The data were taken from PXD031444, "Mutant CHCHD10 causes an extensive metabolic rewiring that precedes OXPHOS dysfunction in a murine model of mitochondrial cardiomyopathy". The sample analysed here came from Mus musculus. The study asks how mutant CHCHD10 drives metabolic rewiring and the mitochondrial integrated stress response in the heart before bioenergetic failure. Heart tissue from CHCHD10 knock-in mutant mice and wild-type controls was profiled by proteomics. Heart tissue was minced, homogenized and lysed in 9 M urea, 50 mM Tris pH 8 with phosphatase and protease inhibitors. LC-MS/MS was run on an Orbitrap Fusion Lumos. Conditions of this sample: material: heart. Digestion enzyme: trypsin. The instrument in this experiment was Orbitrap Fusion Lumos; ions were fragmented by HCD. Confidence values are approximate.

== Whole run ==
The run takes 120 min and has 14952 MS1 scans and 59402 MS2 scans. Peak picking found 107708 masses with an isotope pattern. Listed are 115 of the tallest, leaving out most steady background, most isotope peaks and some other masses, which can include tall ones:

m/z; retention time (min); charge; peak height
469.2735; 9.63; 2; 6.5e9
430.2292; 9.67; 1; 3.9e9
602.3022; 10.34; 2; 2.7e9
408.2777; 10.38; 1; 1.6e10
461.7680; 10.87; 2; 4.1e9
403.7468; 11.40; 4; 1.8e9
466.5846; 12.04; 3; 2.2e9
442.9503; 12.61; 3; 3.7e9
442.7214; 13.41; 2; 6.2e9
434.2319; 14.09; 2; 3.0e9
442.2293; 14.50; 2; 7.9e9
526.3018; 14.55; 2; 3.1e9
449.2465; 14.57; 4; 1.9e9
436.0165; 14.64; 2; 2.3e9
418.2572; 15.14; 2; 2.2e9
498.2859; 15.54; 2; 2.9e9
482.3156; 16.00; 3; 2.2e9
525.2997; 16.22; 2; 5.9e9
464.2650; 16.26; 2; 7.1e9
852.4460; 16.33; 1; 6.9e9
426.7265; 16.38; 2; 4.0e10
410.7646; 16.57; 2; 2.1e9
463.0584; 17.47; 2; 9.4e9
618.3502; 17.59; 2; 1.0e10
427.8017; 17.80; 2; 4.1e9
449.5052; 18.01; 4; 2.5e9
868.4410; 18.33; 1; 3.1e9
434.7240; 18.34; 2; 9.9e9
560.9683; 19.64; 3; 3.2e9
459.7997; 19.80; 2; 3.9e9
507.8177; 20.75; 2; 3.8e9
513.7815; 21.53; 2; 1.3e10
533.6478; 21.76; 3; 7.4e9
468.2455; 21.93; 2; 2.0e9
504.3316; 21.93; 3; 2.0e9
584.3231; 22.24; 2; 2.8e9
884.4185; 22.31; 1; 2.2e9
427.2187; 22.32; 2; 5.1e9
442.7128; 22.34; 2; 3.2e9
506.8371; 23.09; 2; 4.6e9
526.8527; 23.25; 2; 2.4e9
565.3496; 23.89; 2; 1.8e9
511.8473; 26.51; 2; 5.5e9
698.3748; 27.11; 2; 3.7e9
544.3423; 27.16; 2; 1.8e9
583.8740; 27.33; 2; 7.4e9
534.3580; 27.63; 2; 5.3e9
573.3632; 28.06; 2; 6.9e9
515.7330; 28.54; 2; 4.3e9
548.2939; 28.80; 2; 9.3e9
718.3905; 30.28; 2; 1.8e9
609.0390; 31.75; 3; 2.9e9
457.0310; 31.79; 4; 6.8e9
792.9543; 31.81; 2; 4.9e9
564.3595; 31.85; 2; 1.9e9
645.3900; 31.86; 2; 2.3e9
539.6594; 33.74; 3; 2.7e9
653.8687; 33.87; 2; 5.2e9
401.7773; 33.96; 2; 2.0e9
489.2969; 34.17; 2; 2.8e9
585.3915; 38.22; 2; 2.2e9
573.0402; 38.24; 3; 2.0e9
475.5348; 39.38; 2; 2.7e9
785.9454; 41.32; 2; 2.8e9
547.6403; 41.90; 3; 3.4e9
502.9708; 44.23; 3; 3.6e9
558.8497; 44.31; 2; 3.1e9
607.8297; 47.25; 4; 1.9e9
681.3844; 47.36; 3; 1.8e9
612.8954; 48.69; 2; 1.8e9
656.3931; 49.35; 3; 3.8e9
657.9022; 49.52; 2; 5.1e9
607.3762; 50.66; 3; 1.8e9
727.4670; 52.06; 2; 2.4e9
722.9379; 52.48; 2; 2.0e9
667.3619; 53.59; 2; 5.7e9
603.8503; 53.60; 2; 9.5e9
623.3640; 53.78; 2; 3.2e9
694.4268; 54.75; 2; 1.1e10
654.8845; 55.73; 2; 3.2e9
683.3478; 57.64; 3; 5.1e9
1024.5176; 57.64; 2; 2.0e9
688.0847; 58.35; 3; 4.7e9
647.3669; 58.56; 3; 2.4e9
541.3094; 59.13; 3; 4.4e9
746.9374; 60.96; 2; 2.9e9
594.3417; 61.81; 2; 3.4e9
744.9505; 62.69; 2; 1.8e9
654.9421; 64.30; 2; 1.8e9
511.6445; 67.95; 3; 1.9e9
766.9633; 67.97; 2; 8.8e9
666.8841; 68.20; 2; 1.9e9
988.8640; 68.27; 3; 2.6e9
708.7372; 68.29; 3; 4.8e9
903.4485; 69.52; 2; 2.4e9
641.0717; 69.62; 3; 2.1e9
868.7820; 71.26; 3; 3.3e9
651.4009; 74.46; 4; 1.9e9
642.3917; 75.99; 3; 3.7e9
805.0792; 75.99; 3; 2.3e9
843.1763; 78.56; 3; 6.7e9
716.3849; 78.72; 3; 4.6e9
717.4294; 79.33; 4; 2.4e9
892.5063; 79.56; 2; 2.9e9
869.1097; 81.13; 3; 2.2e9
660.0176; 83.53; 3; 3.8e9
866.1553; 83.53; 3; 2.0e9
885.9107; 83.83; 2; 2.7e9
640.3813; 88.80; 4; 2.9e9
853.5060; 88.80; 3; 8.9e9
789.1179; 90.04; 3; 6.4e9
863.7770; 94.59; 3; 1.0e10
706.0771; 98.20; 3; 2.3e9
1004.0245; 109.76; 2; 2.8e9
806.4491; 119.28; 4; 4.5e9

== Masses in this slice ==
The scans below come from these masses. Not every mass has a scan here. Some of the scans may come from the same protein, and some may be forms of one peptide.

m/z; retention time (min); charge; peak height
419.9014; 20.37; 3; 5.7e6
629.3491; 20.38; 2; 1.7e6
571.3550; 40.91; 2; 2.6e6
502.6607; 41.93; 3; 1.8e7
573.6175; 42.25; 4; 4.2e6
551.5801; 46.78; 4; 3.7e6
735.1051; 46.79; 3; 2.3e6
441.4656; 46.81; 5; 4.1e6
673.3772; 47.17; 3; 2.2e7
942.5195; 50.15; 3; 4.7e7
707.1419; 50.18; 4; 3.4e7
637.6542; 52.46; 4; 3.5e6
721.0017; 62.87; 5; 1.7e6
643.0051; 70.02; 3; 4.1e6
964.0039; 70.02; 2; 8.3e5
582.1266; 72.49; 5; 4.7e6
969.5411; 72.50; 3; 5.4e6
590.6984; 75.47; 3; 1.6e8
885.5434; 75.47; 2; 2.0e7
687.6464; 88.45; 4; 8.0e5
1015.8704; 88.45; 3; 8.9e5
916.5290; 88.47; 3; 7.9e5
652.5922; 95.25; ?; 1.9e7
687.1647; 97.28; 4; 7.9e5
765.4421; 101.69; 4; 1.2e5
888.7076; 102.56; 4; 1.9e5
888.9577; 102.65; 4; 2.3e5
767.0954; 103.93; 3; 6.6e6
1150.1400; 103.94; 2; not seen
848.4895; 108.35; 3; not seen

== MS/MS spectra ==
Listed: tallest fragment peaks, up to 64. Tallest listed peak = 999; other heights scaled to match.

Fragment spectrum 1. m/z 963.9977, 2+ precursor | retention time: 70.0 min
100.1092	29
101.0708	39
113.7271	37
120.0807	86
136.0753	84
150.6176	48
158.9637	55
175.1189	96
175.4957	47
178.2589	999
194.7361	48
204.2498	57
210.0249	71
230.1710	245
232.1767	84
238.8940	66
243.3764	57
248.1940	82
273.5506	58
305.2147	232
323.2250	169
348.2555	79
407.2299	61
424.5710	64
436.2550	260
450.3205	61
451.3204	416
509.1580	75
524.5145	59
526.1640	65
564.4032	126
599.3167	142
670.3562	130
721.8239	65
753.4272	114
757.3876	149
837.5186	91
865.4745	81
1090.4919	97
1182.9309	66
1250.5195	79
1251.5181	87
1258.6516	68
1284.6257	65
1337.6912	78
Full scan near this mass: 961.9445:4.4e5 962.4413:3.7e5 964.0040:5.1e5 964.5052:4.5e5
Peaks accounted for:
136.0753: Imm-Y
305.2147: cleaved tag
436.2550: b1
451.3204: y1
564.4032: y2
599.3167: b2
670.3562: b3
757.3876: b4
837.5186: y4
1090.4919: b7
1250.5195: b8
1251.5181: b8 isotope
Top candidate: (+304.21)-MYASMSDC(+57.02)LIK(+304.21)
Match confidence: probable, 90%
Also possible: none in contention

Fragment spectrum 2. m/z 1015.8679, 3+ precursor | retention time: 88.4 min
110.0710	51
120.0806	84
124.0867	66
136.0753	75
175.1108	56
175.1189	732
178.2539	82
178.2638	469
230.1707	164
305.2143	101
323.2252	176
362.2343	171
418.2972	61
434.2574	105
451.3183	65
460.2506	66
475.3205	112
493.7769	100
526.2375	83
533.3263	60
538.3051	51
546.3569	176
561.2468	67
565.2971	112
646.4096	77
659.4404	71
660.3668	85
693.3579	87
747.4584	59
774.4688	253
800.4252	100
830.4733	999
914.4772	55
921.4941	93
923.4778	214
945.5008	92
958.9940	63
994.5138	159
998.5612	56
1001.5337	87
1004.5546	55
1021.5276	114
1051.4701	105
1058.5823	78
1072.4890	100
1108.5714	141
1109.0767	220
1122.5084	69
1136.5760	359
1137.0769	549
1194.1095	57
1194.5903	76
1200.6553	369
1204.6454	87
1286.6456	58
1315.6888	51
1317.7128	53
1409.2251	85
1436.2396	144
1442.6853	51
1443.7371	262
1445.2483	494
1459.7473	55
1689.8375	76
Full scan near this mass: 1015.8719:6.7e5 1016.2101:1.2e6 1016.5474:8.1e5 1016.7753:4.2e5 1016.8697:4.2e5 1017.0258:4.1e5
Peaks accounted for:
175.1189: y1
305.2143: cleaved tag
362.2343: b1
460.2506: y4
475.3205: b2
546.3569: b3
659.4404: b4
660.3668: y6
774.4688: b5
800.4252: y15++
830.4733: y8
914.4772: b14-H2O++
921.4941: y17++
923.4778: b14++
945.5008: y9
958.9940: b15++
994.5138: b16++
1004.5546: b7
1021.5276: y19++
1058.5823: y10
1108.5714: b18++
1109.0767: b18++ isotope
1136.5760: y21++
1137.0769: b19++
1200.6553: y12
1204.6454: b9
1315.6888: y13
1317.7128: b10
1436.2396: b25++
1443.7371: y14
Top candidate: (+304.21)-GLALDTEAELERQDAALDGITVAVDR
Match confidence: probable, 90%
Also possible: none in contention

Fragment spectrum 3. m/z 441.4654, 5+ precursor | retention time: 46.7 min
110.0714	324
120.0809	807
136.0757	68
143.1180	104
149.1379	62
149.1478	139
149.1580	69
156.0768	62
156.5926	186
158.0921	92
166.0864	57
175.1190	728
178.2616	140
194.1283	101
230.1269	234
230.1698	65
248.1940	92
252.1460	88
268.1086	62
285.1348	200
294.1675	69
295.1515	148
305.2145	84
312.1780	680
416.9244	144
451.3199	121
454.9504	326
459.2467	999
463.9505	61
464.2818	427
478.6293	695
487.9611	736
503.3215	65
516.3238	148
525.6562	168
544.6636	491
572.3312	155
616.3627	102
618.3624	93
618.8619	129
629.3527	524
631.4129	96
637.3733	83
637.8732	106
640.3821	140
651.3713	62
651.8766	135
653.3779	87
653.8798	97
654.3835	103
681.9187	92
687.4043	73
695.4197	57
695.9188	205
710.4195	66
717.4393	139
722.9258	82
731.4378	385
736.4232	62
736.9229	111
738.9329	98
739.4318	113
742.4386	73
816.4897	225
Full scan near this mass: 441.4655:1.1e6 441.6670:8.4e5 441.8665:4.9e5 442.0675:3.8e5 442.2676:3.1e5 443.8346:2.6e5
Peaks accounted for:
110.0714: Imm-H
120.0809: Imm-F
156.5926: y2++
158.0921: y1-NH3
175.1190: y1
230.1269: y3++
285.1348: int FH
294.1675: y2-H2O
295.1515: y2-NH3
305.2145: cleaved tag
312.1780: y2
416.9244: b5+++
459.2467: y3
464.2818: b7+++
487.9611: b8+++
503.3215: b3-NH3++
525.6562: b9+++
544.6636: b10+++
572.3312: y4
616.3627: b5-NH3++
629.3527: y5
687.4043: b7-NH3++
695.9188: b7++
722.9258: b8-NH3++
731.4378: b8++
742.4386: y6
816.4897: b10++
Top candidate: (+304.21)-EK(+304.21)RPEAAALGLFHR
Match confidence: secure, 99%
Also possible: none in contention

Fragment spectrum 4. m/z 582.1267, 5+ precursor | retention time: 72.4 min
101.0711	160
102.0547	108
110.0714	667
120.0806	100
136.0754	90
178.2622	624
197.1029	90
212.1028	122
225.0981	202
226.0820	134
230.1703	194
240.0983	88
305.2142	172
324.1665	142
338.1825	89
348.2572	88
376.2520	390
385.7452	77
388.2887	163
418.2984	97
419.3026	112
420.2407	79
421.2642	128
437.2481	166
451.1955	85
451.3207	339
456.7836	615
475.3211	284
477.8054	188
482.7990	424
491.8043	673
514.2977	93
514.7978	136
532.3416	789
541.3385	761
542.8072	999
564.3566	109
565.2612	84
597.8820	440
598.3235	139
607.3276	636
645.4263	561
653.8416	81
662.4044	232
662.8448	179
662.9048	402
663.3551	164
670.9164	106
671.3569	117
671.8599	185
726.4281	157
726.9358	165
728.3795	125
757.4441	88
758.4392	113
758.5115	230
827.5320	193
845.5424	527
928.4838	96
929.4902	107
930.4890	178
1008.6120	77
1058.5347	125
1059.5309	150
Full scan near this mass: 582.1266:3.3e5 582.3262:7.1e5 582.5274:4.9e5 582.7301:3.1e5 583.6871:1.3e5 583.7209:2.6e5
Peaks accounted for:
101.0711: Imm-Q
102.0547: Imm-E
110.0714: Imm-H
136.0754: Imm-Y
197.1029: int SH-CO
225.0981: int SH
305.2142: cleaved tag
324.1665: int SHV
338.1825: int ISH
348.2572: a1
376.2520: b1
385.7452: y3++
421.2642: y4++
437.2481: int ISHV
451.3207: y1
456.7836: y5++
475.3211: b2
482.7990: b7-H2O++
491.8043: b7++
514.2977: y6++
532.3416: b3
541.3385: b8++
542.8072: y7++
597.8820: b9++
598.3235: y8-H2O++
607.3276: y8++
645.4263: b4
662.4044: b10++
662.8448: y9-NH3++
671.3569: y9++
671.8599: y9++ isotope
726.4281: b11++
726.9358: b11++ isotope
728.3795: y10++
758.5115: b5
827.5320: b6-H2O
845.5424: b6
Top candidate: (+304.21)-AVGLISHVLEQNQEGDAAYRK(+304.21)
Match confidence: secure, 99%
Also possible: none in contention

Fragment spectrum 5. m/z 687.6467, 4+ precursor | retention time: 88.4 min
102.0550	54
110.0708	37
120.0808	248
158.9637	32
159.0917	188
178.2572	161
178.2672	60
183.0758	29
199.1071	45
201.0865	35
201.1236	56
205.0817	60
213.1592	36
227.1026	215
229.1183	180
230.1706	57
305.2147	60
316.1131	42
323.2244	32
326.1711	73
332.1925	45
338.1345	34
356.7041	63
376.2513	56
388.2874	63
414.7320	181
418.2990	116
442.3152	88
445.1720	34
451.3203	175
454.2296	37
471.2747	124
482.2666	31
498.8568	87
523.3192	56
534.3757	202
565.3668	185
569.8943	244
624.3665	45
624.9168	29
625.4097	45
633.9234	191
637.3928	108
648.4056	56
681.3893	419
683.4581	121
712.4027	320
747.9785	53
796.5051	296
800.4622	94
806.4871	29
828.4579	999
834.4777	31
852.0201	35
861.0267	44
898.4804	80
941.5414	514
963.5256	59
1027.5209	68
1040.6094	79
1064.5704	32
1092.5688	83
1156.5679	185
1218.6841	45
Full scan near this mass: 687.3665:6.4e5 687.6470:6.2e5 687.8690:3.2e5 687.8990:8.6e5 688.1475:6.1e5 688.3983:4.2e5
Peaks accounted for:
102.0550: Imm-E
120.0808: Imm-F
159.0917: Imm-W
305.2147: cleaved tag
326.1711: int PEV
418.2990: b1
442.3152: y2++
445.1720: int WEE
451.3203: y1
454.2296: int PEVQ
498.8568: y3++
534.3757: y4++
565.3668: b2
569.8943: y5++
625.4097: y6-NH3++
633.9234: y6++
648.4056: b3-CH4SO
683.4581: y7++
712.4027: b3
747.9785: y8++
796.5051: y9++
852.0201: y10-H2O++
861.0267: y10++
898.4804: b4
963.5256: b5-CH4SO
1027.5209: b5
1092.5688: b6-CH4SO
1156.5679: b6
Top candidate: (+304.21)-LFM(+15.99)WEEPEVQAALK(+304.21)K(+304.21)
Match confidence: secure, 99%
Also possible: none in contention

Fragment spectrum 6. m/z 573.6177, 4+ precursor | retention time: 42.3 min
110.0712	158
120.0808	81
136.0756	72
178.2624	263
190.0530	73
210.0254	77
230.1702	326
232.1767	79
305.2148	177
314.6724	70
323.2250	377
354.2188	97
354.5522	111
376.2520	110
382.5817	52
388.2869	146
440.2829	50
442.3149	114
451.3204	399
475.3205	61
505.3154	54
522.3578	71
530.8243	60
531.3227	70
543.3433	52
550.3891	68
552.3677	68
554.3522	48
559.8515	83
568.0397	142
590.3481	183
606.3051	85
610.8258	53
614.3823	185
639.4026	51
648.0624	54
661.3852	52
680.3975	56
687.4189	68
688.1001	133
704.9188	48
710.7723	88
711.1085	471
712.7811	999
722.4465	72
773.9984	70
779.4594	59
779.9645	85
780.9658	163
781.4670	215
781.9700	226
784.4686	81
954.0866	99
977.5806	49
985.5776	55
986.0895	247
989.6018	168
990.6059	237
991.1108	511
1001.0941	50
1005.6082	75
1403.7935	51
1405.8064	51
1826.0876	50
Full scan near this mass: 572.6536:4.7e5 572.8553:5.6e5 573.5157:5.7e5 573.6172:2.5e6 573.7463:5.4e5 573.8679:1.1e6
Peaks accounted for:
305.2148: cleaved tag
376.2520: b1
442.3149: y2++
451.3204: y1
475.3205: b2
543.3433: y4++
568.0397: y7+++
590.3481: b3
614.3823: b9+++
639.4026: y9+++
661.3852: b4
704.9188: b8++
Top candidate: (+304.21)-AVDALK(+304.21)SDK(+304.21)K(+304.21)
Match confidence: secure, 99%
Also possible: none in contention

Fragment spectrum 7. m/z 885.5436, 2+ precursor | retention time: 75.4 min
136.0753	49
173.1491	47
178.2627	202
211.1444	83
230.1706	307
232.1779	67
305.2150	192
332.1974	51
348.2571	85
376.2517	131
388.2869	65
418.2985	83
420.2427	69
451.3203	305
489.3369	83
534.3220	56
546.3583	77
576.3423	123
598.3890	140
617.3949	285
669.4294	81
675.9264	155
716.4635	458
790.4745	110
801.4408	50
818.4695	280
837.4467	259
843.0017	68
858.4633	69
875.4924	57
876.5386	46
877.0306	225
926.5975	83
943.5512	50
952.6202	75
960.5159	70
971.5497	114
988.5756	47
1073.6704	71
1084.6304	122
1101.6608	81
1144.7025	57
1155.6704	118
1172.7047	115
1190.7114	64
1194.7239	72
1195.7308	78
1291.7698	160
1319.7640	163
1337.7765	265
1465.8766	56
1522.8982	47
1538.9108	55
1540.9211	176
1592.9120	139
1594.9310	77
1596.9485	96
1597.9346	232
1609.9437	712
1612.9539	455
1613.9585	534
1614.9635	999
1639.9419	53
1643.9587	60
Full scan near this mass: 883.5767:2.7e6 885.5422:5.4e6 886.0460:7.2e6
Peaks accounted for:
305.2150: cleaved tag
332.1974: int LAF
420.2427: b1
451.3203: y1
576.3423: b2
598.3890: y2
669.4294: y3
675.9264: y9++
790.4745: a4
801.4408: b4-NH3
818.4695: b4
858.4633: b5-NH3
875.4924: b5
876.5386: prec-H2O++
877.0306: prec-NH3++
952.6202: y6
971.5497: b6-NH3
988.5756: b6
1073.6704: a7
1084.6304: b7-NH3
1101.6608: b7
1144.7025: a8
1155.6704: b8-NH3
1172.7047: b8
1291.7698: a9
1319.7640: b9
Top candidate: (+304.21)-DRLEGLLAFK(+304.21)
Match confidence: secure, 99%
Also possible: none in contention

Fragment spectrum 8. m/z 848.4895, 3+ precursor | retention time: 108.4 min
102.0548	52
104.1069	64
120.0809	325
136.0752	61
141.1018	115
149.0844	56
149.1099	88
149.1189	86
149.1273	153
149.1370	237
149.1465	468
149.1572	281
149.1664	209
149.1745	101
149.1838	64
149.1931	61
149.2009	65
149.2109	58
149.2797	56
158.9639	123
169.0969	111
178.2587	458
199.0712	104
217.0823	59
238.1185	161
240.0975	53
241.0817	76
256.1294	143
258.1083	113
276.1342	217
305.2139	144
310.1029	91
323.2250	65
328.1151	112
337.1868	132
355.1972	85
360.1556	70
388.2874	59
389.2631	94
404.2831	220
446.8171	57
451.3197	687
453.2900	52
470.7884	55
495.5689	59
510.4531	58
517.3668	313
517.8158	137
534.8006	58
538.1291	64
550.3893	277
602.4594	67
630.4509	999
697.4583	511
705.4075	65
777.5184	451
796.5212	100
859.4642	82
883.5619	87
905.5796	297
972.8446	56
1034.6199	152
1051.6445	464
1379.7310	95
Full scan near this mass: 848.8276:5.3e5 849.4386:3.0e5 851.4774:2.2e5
Peaks accounted for:
102.0548: Imm-E
120.0809: Imm-F
141.1018: int PA-CO
169.0969: int PA
199.0712: int ES-H2O
217.0823: int ES
238.1185: int PAS-H2O
240.0975: int QE-H2O
256.1294: int PAS
258.1083: int QE
276.1342: int FQ
305.2139: cleaved tag
355.1972: int PASV
404.2831: b1
451.3197: y1
517.3668: b2
517.8158: y7-NH3++
550.3893: y2
602.4594: a3
630.4509: b3
697.4583: y3
777.5184: b4
796.5212: y4
883.5619: y5
905.5796: b5
1034.6199: b6
1051.6445: y7
1379.7310: b9
Top candidate: (+304.21)-VLIFQEESEIPASVFVK(+304.21)
Match confidence: secure, 99%
Also possible: none in contention

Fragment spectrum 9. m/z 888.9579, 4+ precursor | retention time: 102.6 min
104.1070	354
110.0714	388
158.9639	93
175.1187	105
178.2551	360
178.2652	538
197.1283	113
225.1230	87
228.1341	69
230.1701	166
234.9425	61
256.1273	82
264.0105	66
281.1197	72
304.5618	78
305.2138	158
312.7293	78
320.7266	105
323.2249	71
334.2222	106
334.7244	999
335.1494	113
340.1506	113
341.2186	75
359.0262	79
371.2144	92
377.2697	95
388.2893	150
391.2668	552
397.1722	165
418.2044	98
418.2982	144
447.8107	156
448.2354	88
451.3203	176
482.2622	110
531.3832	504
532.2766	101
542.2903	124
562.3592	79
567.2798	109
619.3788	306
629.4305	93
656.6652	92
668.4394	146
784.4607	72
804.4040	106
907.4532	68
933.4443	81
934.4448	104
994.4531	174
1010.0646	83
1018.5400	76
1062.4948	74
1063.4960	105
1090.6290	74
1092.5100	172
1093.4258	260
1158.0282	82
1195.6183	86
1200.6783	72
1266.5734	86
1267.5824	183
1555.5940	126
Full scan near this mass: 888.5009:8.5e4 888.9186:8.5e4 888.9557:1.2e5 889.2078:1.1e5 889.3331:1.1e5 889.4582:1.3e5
Peaks accounted for:
110.0714: Imm-H
175.1187: y1
197.1283: int PV
305.2138: cleaved tag
334.7244: b3++
391.2668: b4++
418.2044: y3
418.2982: b1
447.8107: b5++
531.3832: b2
619.3788: b8++
629.4305: int PVK(+304.21)
668.4394: b3
994.4531: y15++
1092.5100: y17++
1093.4258: y10
1158.0282: y18++
1555.5940: y14
Top candidate: (+304.21)-LLHLLLDDMPVK(+304.21)PYSDGEGGMEDENR as its M+1 isotope
Match confidence: probable, 90%
Also possible: none in contention

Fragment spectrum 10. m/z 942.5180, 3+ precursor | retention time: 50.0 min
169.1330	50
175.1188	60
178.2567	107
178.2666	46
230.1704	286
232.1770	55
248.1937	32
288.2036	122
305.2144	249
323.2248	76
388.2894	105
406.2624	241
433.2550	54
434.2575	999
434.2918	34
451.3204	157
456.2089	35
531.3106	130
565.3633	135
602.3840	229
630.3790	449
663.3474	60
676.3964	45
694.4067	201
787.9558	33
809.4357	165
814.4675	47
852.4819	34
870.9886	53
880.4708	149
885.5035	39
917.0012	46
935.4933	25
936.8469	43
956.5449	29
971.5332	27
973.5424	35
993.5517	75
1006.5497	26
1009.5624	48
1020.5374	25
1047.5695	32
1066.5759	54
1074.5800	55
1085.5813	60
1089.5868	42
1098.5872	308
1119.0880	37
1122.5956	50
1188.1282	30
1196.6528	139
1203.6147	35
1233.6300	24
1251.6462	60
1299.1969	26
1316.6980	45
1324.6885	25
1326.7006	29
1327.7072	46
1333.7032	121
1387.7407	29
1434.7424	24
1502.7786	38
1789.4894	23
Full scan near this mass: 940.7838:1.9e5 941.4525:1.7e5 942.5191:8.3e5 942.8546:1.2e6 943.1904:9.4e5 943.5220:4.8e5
Peaks accounted for:
305.2144: cleaved tag
406.2624: a1
434.2575: b1
434.2918: y1-NH3
451.3204: y1
456.2089: int PSAAE
531.3106: b2
565.3633: y2
602.3840: a3
630.3790: b3
676.3964: y3-H2O
694.4067: y3
787.9558: b10++
809.4357: y4
814.4675: b5
852.4819: b11++
870.9886: y10++
880.4708: y5
885.5035: b6
917.0012: b12++
936.8469: prec-NH3+++
956.5449: b7
973.5424: b13++
993.5517: y6
1006.5497: y13++
1066.5759: b15++
1085.5813: b8
1089.5868: y15-H2O++
1098.5872: y15++
1122.5956: y7
1188.1282: b17++
1196.6528: y17++
1233.6300: y8-H2O
1251.6462: y8
Top candidate: (+304.21)-EPVPSAAEGK(+304.21)EELADENK(+304.21)
Match confidence: secure, 99%
Also possible: none in contention

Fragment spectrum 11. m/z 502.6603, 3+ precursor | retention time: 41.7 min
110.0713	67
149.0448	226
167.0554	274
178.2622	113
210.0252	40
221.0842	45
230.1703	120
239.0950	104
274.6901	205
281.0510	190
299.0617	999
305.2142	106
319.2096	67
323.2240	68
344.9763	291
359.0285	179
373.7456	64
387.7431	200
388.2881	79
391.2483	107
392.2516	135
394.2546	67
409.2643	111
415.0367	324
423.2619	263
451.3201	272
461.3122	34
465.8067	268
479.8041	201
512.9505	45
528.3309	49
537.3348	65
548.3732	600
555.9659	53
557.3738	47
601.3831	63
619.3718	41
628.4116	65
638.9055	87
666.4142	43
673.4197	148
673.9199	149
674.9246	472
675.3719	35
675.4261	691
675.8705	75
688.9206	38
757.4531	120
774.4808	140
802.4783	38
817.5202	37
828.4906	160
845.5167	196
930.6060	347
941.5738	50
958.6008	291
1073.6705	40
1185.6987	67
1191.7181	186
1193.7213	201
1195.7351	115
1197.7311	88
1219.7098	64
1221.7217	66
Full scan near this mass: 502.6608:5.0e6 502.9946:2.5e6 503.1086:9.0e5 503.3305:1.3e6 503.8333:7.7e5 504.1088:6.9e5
Peaks accounted for:
274.6901: y2++
305.2142: cleaved tag
323.2240: b3++
387.7431: b4++
423.2619: b5++
451.3201: y1
461.3122: b1
479.8041: b6++
528.3309: b7++
548.3732: y2
557.3738: b2-NH3
628.4116: b3-NH3
757.4531: b4-NH3
774.4808: b4
817.5202: a5
828.4906: b5-NH3
845.5167: b5
930.6060: a6
941.5738: b6-NH3
958.6008: b6
Top candidate: (+304.21)-RLAEALPK(+304.21)
Match confidence: secure, 99%
Also possible: none in contention

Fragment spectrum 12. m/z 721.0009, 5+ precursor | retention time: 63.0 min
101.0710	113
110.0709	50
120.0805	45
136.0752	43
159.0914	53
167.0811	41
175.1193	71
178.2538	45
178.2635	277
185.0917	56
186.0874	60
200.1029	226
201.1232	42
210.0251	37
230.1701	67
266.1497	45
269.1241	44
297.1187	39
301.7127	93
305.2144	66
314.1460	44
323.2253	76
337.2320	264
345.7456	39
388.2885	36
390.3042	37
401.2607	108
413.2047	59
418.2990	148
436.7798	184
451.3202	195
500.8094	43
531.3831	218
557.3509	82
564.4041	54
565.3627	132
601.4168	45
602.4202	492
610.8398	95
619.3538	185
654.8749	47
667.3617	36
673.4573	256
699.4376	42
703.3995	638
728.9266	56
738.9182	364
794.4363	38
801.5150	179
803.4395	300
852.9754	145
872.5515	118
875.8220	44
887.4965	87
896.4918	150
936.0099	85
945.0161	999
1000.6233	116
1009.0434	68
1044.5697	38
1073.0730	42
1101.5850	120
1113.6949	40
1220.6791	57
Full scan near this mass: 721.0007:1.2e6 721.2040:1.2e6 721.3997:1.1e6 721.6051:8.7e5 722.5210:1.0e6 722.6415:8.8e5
Peaks accounted for:
101.0710: Imm-Q
167.0811: int PS-H2O
175.1193: y1
185.0917: int PS
186.0874: int QG
200.1029: int AQ
201.1232: int LS
266.1497: int PAP
305.2144: cleaved tag
314.1460: int AQGG
390.3042: a1
413.2047: int PSVE
418.2990: b1
531.3831: b2
602.4202: b3
610.8398: y11-NH3++
619.3538: y11++
654.8749: y12++
673.4573: b4
703.3995: y13++
738.9182: y14++
794.4363: y15-H2O++
801.5150: b5
803.4395: y15++
852.9754: y16++
872.5515: b6
887.4965: y8
896.4918: y17++
936.0099: y18-H2O++
945.0161: y18++
1009.0434: y19++
1044.5697: y20++
1073.0730: y21++
1101.5850: y22++
1113.6949: b8
1220.6791: y11-NH3
Top candidate: (+304.21)-ILAAQAQLSAQGGAQPSVEAPAPPRPTATQLTR
Match confidence: secure, 99%
Also possible: none in contention

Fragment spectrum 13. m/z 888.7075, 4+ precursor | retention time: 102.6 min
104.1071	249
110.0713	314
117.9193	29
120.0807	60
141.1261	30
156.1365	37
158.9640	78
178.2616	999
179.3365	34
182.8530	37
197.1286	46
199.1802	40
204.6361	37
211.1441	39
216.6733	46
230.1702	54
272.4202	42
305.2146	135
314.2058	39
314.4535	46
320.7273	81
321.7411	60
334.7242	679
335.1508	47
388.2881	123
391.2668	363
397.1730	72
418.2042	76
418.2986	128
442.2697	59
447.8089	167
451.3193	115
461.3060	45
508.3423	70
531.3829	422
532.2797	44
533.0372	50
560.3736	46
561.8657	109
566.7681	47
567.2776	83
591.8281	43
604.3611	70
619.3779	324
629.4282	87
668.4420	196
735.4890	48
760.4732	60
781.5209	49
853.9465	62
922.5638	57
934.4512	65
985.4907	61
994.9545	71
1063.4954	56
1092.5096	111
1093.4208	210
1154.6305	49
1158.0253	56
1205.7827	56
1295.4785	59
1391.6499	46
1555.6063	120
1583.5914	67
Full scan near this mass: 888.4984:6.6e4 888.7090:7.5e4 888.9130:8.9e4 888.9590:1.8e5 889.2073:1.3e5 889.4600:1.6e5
Peaks accounted for:
110.0713: Imm-H
197.1286: int PV
305.2146: cleaved tag
334.7242: b3++
391.2668: b4++
418.2042: y3
418.2986: b1
447.8089: b5++
531.3829: b2
561.8657: b7++
619.3779: b8++
629.4282: int PVK(+304.21)
668.4420: b3
760.4732: int MPVK(+304.21)
781.5209: b4
1092.5096: y17++
1093.4208: y10
1158.0253: y18++
1295.4785: y12
1555.6063: y14
Top candidate: (+304.21)-LLHLLLDDMPVK(+304.21)PYSDGEGGMEDENR
Match confidence: probable, 90%
Also possible: none in contention

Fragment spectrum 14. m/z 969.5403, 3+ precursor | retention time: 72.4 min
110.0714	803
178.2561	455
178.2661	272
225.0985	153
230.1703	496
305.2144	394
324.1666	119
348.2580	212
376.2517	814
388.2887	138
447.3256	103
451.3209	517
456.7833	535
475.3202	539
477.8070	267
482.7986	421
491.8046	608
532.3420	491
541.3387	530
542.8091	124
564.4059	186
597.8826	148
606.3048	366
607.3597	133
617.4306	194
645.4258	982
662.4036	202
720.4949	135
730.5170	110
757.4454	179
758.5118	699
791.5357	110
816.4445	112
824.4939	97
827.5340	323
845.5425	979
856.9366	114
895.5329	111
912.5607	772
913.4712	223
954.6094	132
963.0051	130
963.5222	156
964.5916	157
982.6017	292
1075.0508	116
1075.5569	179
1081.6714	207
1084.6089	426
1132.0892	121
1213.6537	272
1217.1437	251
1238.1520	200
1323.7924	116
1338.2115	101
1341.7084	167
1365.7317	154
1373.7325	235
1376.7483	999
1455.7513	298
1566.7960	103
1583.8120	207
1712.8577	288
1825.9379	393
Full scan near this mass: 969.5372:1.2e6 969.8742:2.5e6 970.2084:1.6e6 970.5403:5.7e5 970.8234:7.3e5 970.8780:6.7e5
The same neutral mass as scan 4, at another charge and at about the same time. Recurring here: that scan's b6, b7++, b8++, b9++, b10++, y1, y5++ and y7++.
Peaks accounted for:
110.0714: Imm-H
225.0985: int SH
305.2144: cleaved tag
324.1666: int SHV
348.2580: a1
376.2517: b1
447.3256: a2
451.3209: y1
456.7833: y5++
475.3202: b2
482.7986: b7-H2O++
491.8046: b7++
532.3420: b3
541.3387: b8++
542.8091: y7++
597.8826: b9++
617.4306: a4
645.4258: b4
662.4036: b10++
730.5170: a5
758.5118: b5
824.4939: y4-NH3
827.5340: b6-H2O
845.5425: b6
856.9366: y12++
895.5329: y5-NH3
912.5607: y5
913.4712: y13++
954.6094: a7
963.0051: y14++
964.5916: b7-H2O
982.6017: b7
1075.0508: y16++
1075.5569: y16++ isotope
1081.6714: b8
1084.6089: y7
1213.6537: y8
1323.7924: b10
1341.7084: y9
1455.7513: y10
1566.7960: y11-NH3
1583.8120: y11
1712.8577: y12
1825.9379: y13
Top candidate: (+304.21)-AVGLISHVLEQNQEGDAAYRK(+304.21)
Match confidence: secure, 99%
Also possible: none in contention

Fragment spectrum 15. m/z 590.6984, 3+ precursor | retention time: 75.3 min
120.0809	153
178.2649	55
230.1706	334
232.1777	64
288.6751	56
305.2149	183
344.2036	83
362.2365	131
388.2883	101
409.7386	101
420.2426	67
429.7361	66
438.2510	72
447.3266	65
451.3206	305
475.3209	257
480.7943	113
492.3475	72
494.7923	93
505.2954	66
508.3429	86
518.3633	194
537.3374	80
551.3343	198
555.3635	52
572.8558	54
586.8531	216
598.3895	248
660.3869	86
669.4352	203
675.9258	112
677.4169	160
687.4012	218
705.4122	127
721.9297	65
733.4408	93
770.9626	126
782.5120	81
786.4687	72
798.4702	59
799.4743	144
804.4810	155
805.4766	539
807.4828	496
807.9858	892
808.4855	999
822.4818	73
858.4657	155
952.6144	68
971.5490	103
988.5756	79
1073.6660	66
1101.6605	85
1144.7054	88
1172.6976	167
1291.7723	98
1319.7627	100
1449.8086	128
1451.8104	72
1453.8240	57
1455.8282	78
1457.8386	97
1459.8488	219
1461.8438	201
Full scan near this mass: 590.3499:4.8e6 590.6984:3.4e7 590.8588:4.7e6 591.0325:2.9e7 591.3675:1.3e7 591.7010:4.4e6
Same neutral mass as scan 7, in a different charge state and at about the same time. Recurring here: that scan's b6, b7, b8, b9, y1, y2, y6 and y9++.
Peaks accounted for:
120.0809: Imm-F
288.6751: b2++
305.2149: cleaved tag
409.7386: b4++
420.2426: b1
429.7361: b5-NH3++
438.2510: b5++
451.3206: y1
494.7923: b6++
551.3343: b7++
586.8531: b8++
598.3895: y2
660.3869: b9++
675.9258: y9++
782.5120: y4
858.4657: b5-NH3
952.6144: y6
971.5490: b6-NH3
988.5756: b6
1073.6660: a7
1101.6605: b7
1144.7054: a8
1172.6976: b8
1291.7723: a9
1319.7627: b9
Top candidate: (+304.21)-DRLEGLLAFK(+304.21)
Match confidence: secure, 99%
Also possible: none in contention

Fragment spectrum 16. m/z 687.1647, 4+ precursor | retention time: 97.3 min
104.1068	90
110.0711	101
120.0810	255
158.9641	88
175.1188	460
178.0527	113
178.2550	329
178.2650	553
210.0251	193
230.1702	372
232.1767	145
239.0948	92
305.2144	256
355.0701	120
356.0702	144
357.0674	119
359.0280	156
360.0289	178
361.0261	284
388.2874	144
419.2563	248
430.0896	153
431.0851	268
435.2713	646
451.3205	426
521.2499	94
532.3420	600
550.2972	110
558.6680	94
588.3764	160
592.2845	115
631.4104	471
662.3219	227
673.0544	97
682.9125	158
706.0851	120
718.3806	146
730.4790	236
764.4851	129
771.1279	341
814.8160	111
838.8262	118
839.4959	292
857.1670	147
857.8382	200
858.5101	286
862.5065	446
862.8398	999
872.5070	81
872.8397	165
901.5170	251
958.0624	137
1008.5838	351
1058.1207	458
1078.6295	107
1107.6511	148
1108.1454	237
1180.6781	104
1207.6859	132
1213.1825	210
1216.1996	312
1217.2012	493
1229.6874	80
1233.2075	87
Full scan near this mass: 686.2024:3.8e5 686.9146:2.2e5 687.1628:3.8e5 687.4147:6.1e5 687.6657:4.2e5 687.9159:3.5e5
Peaks accounted for:
120.0810: Imm-F
175.1188: y1
305.2144: cleaved tag
419.2563: b1
435.2713: y3
532.3420: b2
550.2972: y4
631.4104: b3
682.9125: prec-NH3++++
730.4790: b4
771.1279: b12+++
857.8382: b14+++
901.5170: y9++
958.0624: y10++
1008.5838: y11++
1058.1207: y12++
1107.6511: y13++
1108.1454: y13++ isotope
Top candidate: (+304.21)-NLVVTIEEK(+304.21)K(+304.21)EDFLR
Match confidence: secure, 99%
Also possible: none in contention

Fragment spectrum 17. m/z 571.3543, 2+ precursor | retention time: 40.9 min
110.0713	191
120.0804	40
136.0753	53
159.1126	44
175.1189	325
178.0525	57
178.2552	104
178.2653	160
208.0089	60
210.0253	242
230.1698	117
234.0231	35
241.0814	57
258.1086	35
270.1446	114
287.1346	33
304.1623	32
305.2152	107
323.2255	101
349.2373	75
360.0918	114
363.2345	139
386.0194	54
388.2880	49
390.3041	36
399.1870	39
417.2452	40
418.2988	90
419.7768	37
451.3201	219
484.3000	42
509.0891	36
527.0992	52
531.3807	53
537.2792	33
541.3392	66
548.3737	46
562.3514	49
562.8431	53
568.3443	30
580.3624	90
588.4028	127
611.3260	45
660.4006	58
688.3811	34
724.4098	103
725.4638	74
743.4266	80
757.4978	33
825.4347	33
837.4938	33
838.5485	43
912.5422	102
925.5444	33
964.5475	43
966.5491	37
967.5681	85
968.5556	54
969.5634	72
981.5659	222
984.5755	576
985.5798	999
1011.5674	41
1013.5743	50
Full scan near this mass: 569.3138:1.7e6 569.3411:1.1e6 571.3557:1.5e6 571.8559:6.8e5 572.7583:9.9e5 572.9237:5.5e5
Peaks accounted for:
110.0713: Imm-H
175.1189: y1
287.1346: y2-NH3
304.1623: y2
305.2152: cleaved tag
363.2345: b4++
390.3041: a1
417.2452: y3
418.2988: b1
419.7768: b5++
484.3000: b6++
531.3807: b2
537.2792: y4-NH3
562.3514: prec-H2O++
562.8431: prec-NH3++
588.4028: b3
611.3260: y5
724.4098: y6
725.4638: b4
838.5485: b5
Top candidate: (+304.21)-LIGHLER
Match confidence: favoured, 70%
Also possible: (+304.21)-LLGHLER - outside chance, 25%
The sequence fits with Ile and with Leu.

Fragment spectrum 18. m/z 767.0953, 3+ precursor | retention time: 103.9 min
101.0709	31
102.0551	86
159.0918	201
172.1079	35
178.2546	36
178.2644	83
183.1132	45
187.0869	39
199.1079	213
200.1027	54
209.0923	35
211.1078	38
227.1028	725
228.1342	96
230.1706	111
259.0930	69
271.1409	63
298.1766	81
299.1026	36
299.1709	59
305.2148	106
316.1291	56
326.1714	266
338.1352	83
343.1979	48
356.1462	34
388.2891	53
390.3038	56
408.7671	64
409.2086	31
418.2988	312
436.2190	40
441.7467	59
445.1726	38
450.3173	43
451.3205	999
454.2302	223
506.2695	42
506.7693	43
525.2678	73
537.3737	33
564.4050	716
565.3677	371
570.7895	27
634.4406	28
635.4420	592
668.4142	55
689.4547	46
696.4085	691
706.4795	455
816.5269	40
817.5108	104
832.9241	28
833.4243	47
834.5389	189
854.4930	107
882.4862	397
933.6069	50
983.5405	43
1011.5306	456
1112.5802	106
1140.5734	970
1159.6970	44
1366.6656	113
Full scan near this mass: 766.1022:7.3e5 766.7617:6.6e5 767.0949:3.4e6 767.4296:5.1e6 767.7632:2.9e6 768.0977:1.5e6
Compared with scan 5, this peptide measures about 448.29 Da lighter. Recurring here: that scan's b1, b2 and y1.
Peaks accounted for:
101.0709: Imm-Q
102.0551: Imm-E
159.0918: Imm-W
172.1079: int QA-CO
199.1079: int EP-CO
200.1027: int QA
209.0923: int EP-H2O
227.1028: int EP
228.1342: int VQ
259.0930: int EE
271.1409: int QAA
299.1709: int VQA
305.2148: cleaved tag
316.1291: int WE
326.1714: int PEV
338.1352: int EEP-H2O
356.1462: int EEP
390.3038: a1
418.2988: b1
445.1726: int WEE
451.3205: y1
454.2302: int PEVQ
525.2678: int PEVQA
537.3737: a2
564.4050: y2
565.3677: b2
635.4420: y3
668.4142: a3
689.4547: y4-NH3
696.4085: b3
706.4795: y4
817.5108: y5-NH3
834.5389: y5
854.4930: a4
882.4862: b4
933.6069: y6
983.5405: a5
1011.5306: b5
1112.5802: a6
1140.5734: b6
1159.6970: y8
1366.6656: b8
Top candidate: (+304.21)-LFMWEEPEVQAALK(+304.21)
Match confidence: secure, 99%
Also possible: none in contention

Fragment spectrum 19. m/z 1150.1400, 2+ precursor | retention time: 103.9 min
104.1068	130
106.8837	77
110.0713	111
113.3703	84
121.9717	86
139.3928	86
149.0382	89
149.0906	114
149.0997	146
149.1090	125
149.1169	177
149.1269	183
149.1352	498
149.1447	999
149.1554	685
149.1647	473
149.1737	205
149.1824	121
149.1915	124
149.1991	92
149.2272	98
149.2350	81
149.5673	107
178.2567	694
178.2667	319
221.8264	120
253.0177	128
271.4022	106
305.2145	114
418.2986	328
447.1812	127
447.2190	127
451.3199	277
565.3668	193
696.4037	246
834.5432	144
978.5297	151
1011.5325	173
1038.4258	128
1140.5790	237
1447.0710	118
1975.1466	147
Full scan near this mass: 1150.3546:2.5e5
The same neutral mass as scan 18, in a different charge state and at about the same time. Recurring here: scan 18's b1, b2, b3, b5, b6, y1 and y5.
Peaks accounted for:
305.2145: cleaved tag
418.2986: b1
451.3199: y1
565.3668: b2
696.4037: b3
834.5432: y5
1011.5325: b5
1140.5790: b6
Top candidate: (+304.21)-LFMWEEPEVQAALK(+304.21)
Match confidence: secure, 99%
Also possible: none in contention

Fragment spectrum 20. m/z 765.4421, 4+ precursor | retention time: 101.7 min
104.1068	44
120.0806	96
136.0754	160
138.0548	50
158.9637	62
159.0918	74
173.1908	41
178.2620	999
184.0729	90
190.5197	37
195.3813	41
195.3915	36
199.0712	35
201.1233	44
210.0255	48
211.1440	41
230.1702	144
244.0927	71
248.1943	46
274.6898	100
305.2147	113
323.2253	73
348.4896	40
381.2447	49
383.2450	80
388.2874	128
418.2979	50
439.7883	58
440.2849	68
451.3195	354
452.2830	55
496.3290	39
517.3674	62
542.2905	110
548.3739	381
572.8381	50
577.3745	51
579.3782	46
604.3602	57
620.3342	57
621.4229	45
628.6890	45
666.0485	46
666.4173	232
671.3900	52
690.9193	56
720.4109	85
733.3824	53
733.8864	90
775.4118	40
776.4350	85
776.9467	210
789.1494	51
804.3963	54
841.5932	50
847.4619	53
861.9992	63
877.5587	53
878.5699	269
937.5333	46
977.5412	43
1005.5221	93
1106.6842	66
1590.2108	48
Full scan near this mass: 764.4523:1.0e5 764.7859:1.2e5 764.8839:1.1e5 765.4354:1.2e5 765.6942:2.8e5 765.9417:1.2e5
Peaks accounted for:
120.0806: Imm-F
274.6898: y2++
305.2147: cleaved tag
451.3195: y1
452.2830: b1
548.3739: y2
666.4173: b3
690.9193: y7++
776.9467: y9++
861.9992: y11++
878.5699: b5
1106.6842: b7
Top candidate: (+304.21)-FTLVLLDTEGLGDVEK(+304.21)GDPK(+304.21)
Match confidence: secure, 99%
Also possible: none in contention

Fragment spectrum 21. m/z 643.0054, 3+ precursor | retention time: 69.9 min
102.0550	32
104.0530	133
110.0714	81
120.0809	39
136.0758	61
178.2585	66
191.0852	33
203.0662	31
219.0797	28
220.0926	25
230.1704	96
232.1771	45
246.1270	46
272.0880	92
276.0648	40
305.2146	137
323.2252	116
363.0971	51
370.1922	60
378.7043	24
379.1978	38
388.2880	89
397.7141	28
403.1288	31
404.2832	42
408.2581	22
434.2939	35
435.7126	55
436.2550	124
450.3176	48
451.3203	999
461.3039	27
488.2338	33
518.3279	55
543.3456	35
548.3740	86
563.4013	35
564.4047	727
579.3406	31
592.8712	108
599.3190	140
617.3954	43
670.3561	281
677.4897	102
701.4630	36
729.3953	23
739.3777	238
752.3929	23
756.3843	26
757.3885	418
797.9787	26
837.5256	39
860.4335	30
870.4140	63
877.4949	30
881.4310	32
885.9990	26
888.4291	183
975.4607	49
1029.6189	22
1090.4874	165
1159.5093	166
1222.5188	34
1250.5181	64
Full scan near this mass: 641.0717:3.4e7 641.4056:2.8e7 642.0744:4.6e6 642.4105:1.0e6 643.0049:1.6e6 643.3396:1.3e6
The same neutral mass as scan 1, in a different charge state and at about the same time. The peaks in common include scan 1's b2, b3, b4, b7, b8, y1, y2 and y4.
Peaks accounted for:
104.0530: Imm-M
136.0758: Imm-Y
191.0852: int SM-CO
203.0662: int SD
219.0797: int SM
276.0648: int DC(+57.02)
305.2146: cleaved tag
363.0971: int SDC(+57.02)
408.2581: a1
434.2939: y1-NH3
436.2550: b1
451.3203: y1
564.4047: y2
599.3190: b2
670.3561: b3
677.4897: y3
729.3953: a4
739.3777: b4-H2O
757.3885: b4
837.5256: y4
860.4335: a5
870.4140: b5-H2O
888.4291: b5
975.4607: b6
1090.4874: b7
1222.5188: a8
1250.5181: b8
Top candidate: (+304.21)-MYASMSDC(+57.02)LIK(+304.21)
Match confidence: secure, 99%
Also possible: none in contention

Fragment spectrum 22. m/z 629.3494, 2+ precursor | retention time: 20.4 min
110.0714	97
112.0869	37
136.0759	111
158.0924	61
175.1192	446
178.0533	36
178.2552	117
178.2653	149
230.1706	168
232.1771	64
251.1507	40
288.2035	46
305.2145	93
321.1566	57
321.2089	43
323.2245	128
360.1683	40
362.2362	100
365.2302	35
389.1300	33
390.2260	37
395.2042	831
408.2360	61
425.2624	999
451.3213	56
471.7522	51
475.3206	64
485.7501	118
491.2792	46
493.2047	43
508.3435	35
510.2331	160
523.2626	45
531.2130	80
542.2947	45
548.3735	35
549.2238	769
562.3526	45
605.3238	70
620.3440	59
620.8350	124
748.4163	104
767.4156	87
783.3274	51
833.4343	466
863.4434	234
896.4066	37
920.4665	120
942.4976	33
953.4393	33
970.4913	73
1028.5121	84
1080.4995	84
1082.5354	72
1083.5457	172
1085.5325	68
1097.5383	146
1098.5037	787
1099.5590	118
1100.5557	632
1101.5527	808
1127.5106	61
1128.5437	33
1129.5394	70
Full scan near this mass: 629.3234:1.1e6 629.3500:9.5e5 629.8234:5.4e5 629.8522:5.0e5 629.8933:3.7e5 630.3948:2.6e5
Peaks accounted for:
110.0714: Imm-H
112.0869: Imm-R-NH3
158.0924: y1-NH3
175.1192: y1
288.2035: y2
305.2145: cleaved tag
362.2362: b1
408.2360: y3-NH3
425.2624: y3
485.7501: b6++
491.2792: b2
523.2626: y4-NH3
542.2947: b7++
605.3238: b3
620.3440: prec-H2O++
620.8350: prec-NH3++
767.4156: y6
833.4343: b5
942.4976: a6
970.4913: b6
Top candidate: (+304.21)-GENLDHLR
Match confidence: secure, 99%
Also possible: none in contention
Apparently also in the isolation window: (+304.21)-GISGEDGYR, charge 2, m/z 629.32; its peaks: y3 395.2042, b2 475.3206, y4 510.2331, b3 562.3526, b5 748.4163, y7 783.3274, b6 863.4434, y8 896.4066, b7 920.4665

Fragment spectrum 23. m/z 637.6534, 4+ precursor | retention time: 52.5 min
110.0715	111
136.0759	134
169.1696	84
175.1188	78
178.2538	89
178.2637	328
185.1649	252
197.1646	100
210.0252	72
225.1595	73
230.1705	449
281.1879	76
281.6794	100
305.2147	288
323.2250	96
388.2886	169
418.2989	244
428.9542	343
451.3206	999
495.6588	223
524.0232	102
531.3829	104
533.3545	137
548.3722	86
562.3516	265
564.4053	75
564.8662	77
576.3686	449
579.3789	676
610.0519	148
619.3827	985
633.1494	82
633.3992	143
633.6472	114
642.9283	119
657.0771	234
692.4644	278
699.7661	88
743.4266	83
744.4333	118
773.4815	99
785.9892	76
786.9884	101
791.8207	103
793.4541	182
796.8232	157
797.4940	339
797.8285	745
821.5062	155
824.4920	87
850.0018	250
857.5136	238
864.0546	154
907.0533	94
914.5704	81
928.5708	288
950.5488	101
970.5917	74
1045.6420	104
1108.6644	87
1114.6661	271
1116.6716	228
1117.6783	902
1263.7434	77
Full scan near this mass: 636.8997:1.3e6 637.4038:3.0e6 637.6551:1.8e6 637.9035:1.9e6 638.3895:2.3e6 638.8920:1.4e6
Peaks accounted for:
281.6794: y2-NH3++
305.2147: cleaved tag
428.9542: b3+++
451.3206: y1
495.6588: b5+++
533.3545: b6+++
562.3516: y2-NH3
576.3686: b7+++
579.3789: y2
619.3827: b8+++
633.1494: prec-H2O++++
633.3992: prec-NH3++++
633.6472: prec-NH3++++ isotope
642.9283: b3++
657.0771: b9+++
692.4644: y3
699.7661: b10+++
821.5062: y4
864.0546: b7++
928.5708: b8++
950.5488: y5
1263.7434: y8
Top candidate: (+304.21)-K(+304.21)K(+304.21)DLSLEEIQK(+304.21)
Match confidence: secure, 99%
Also possible: none in contention

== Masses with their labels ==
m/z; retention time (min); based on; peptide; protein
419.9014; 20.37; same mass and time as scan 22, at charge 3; (+304.21)-GENLDHLR; Vamp8
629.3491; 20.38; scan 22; (+304.21)-GENLDHLR; Vamp8
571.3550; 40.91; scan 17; (+304.21)-LIGHLER (I or L uncertain); Nup205 (or a close relative)
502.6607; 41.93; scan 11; (+304.21)-RLAEALPK(+304.21); Btf3
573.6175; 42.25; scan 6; (+304.21)-AVDALK(+304.21)SDK(+304.21)K(+304.21); Auh
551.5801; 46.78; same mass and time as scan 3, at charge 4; (+304.21)-EK(+304.21)RPEAAALGLFHR; Ccdc51
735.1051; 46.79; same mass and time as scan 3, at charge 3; (+304.21)-EK(+304.21)RPEAAALGLFHR; Ccdc51
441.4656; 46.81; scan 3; (+304.21)-EK(+304.21)RPEAAALGLFHR; Ccdc51
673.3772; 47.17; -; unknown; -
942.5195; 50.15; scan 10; (+304.21)-EPVPSAAEGK(+304.21)EELADENK(+304.21); Cavin2
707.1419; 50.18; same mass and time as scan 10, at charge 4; (+304.21)-EPVPSAAEGK(+304.21)EELADENK(+304.21); Cavin2
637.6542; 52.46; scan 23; (+304.21)-K(+304.21)K(+304.21)DLSLEEIQK(+304.21); Stmn1 (or a close relative)
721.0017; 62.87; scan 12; (+304.21)-ILAAQAQLSAQGGAQPSVEAPAPPRPTATQLTR; Slc25a22
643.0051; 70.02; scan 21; (+304.21)-MYASMSDC(+57.02)LIK(+304.21); Slc25a22
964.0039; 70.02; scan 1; (+304.21)-MYASMSDC(+57.02)LIK(+304.21); Slc25a22
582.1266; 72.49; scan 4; (+304.21)-AVGLISHVLEQNQEGDAAYRK(+304.21); Auh
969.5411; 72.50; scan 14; (+304.21)-AVGLISHVLEQNQEGDAAYRK(+304.21); Auh
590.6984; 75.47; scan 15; (+304.21)-DRLEGLLAFK(+304.21); Auh
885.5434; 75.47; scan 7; (+304.21)-DRLEGLLAFK(+304.21); Auh
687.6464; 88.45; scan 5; (+304.21)-LFM(+15.99)WEEPEVQAALK(+304.21)K(+304.21); Apobec2
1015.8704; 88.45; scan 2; (+304.21)-GLALDTEAELERQDAALDGITVAVDR; Snap47
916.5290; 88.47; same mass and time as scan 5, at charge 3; (+304.21)-LFM(+15.99)WEEPEVQAALK(+304.21)K(+304.21); Apobec2
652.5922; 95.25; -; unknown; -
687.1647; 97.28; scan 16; (+304.21)-NLVVTIEEK(+304.21)K(+304.21)EDFLR; Gbp7
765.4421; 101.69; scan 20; (+304.21)-FTLVLLDTEGLGDVEK(+304.21)GDPK(+304.21); Gbp7
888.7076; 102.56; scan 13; (+304.21)-LLHLLLDDMPVK(+304.21)PYSDGEGGMEDENR; Nup205
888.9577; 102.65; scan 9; (+304.21)-LLHLLLDDMPVK(+304.21)PYSDGEGGMEDENR as its M+1 isotope; Nup205
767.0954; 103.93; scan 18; (+304.21)-LFMWEEPEVQAALK(+304.21); Apobec2
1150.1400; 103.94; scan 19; (+304.21)-LFMWEEPEVQAALK(+304.21); Apobec2
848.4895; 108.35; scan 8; (+304.21)-VLIFQEESEIPASVFVK(+304.21); Cavin2

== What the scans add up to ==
- Scans 1, 12 and 21: 2 peptides of Mitochondrial glutamate carrier 1 (Slc25a22, Q9D6M3). These scans cover residues 45-55 and 143-175 of its 323 residues.
- Scans 4, 6, 7, 14 and 15: 3 peptides of Methylglutaconyl-CoA hydratase, mitochondrial (Auh, Q9JLZ3). These scans cover residues 89-98, 225-245 and 295-304 of its 314 residues.
- Scans 5, 18 and 19: 2 peptides of C->U-editing enzyme APOBEC-2 (Apobec2, Q9WV35). These scans cover residues 154-168 of its 224 residues.
- Scans 8 and 10: 2 peptides of Caveolae-associated protein 2 (Cavin2, Q63918). These scans cover residues 157-191 of its 418 residues.
- Scans 9, 13 and 17: 2 peptides of MKIAA0225 protein (Nup205, Q6ZQG1). These scans cover residues 308-314 and 1198-1223 of its 2067 residues. 1 of the peptides could also come from a close relative.
- Scans 16 and 20: 2 peptides of Guanylate-binding protein 7 (Gbp7, Q91Z40). These scans cover residues 91-110 and 382-396 of its 638 residues.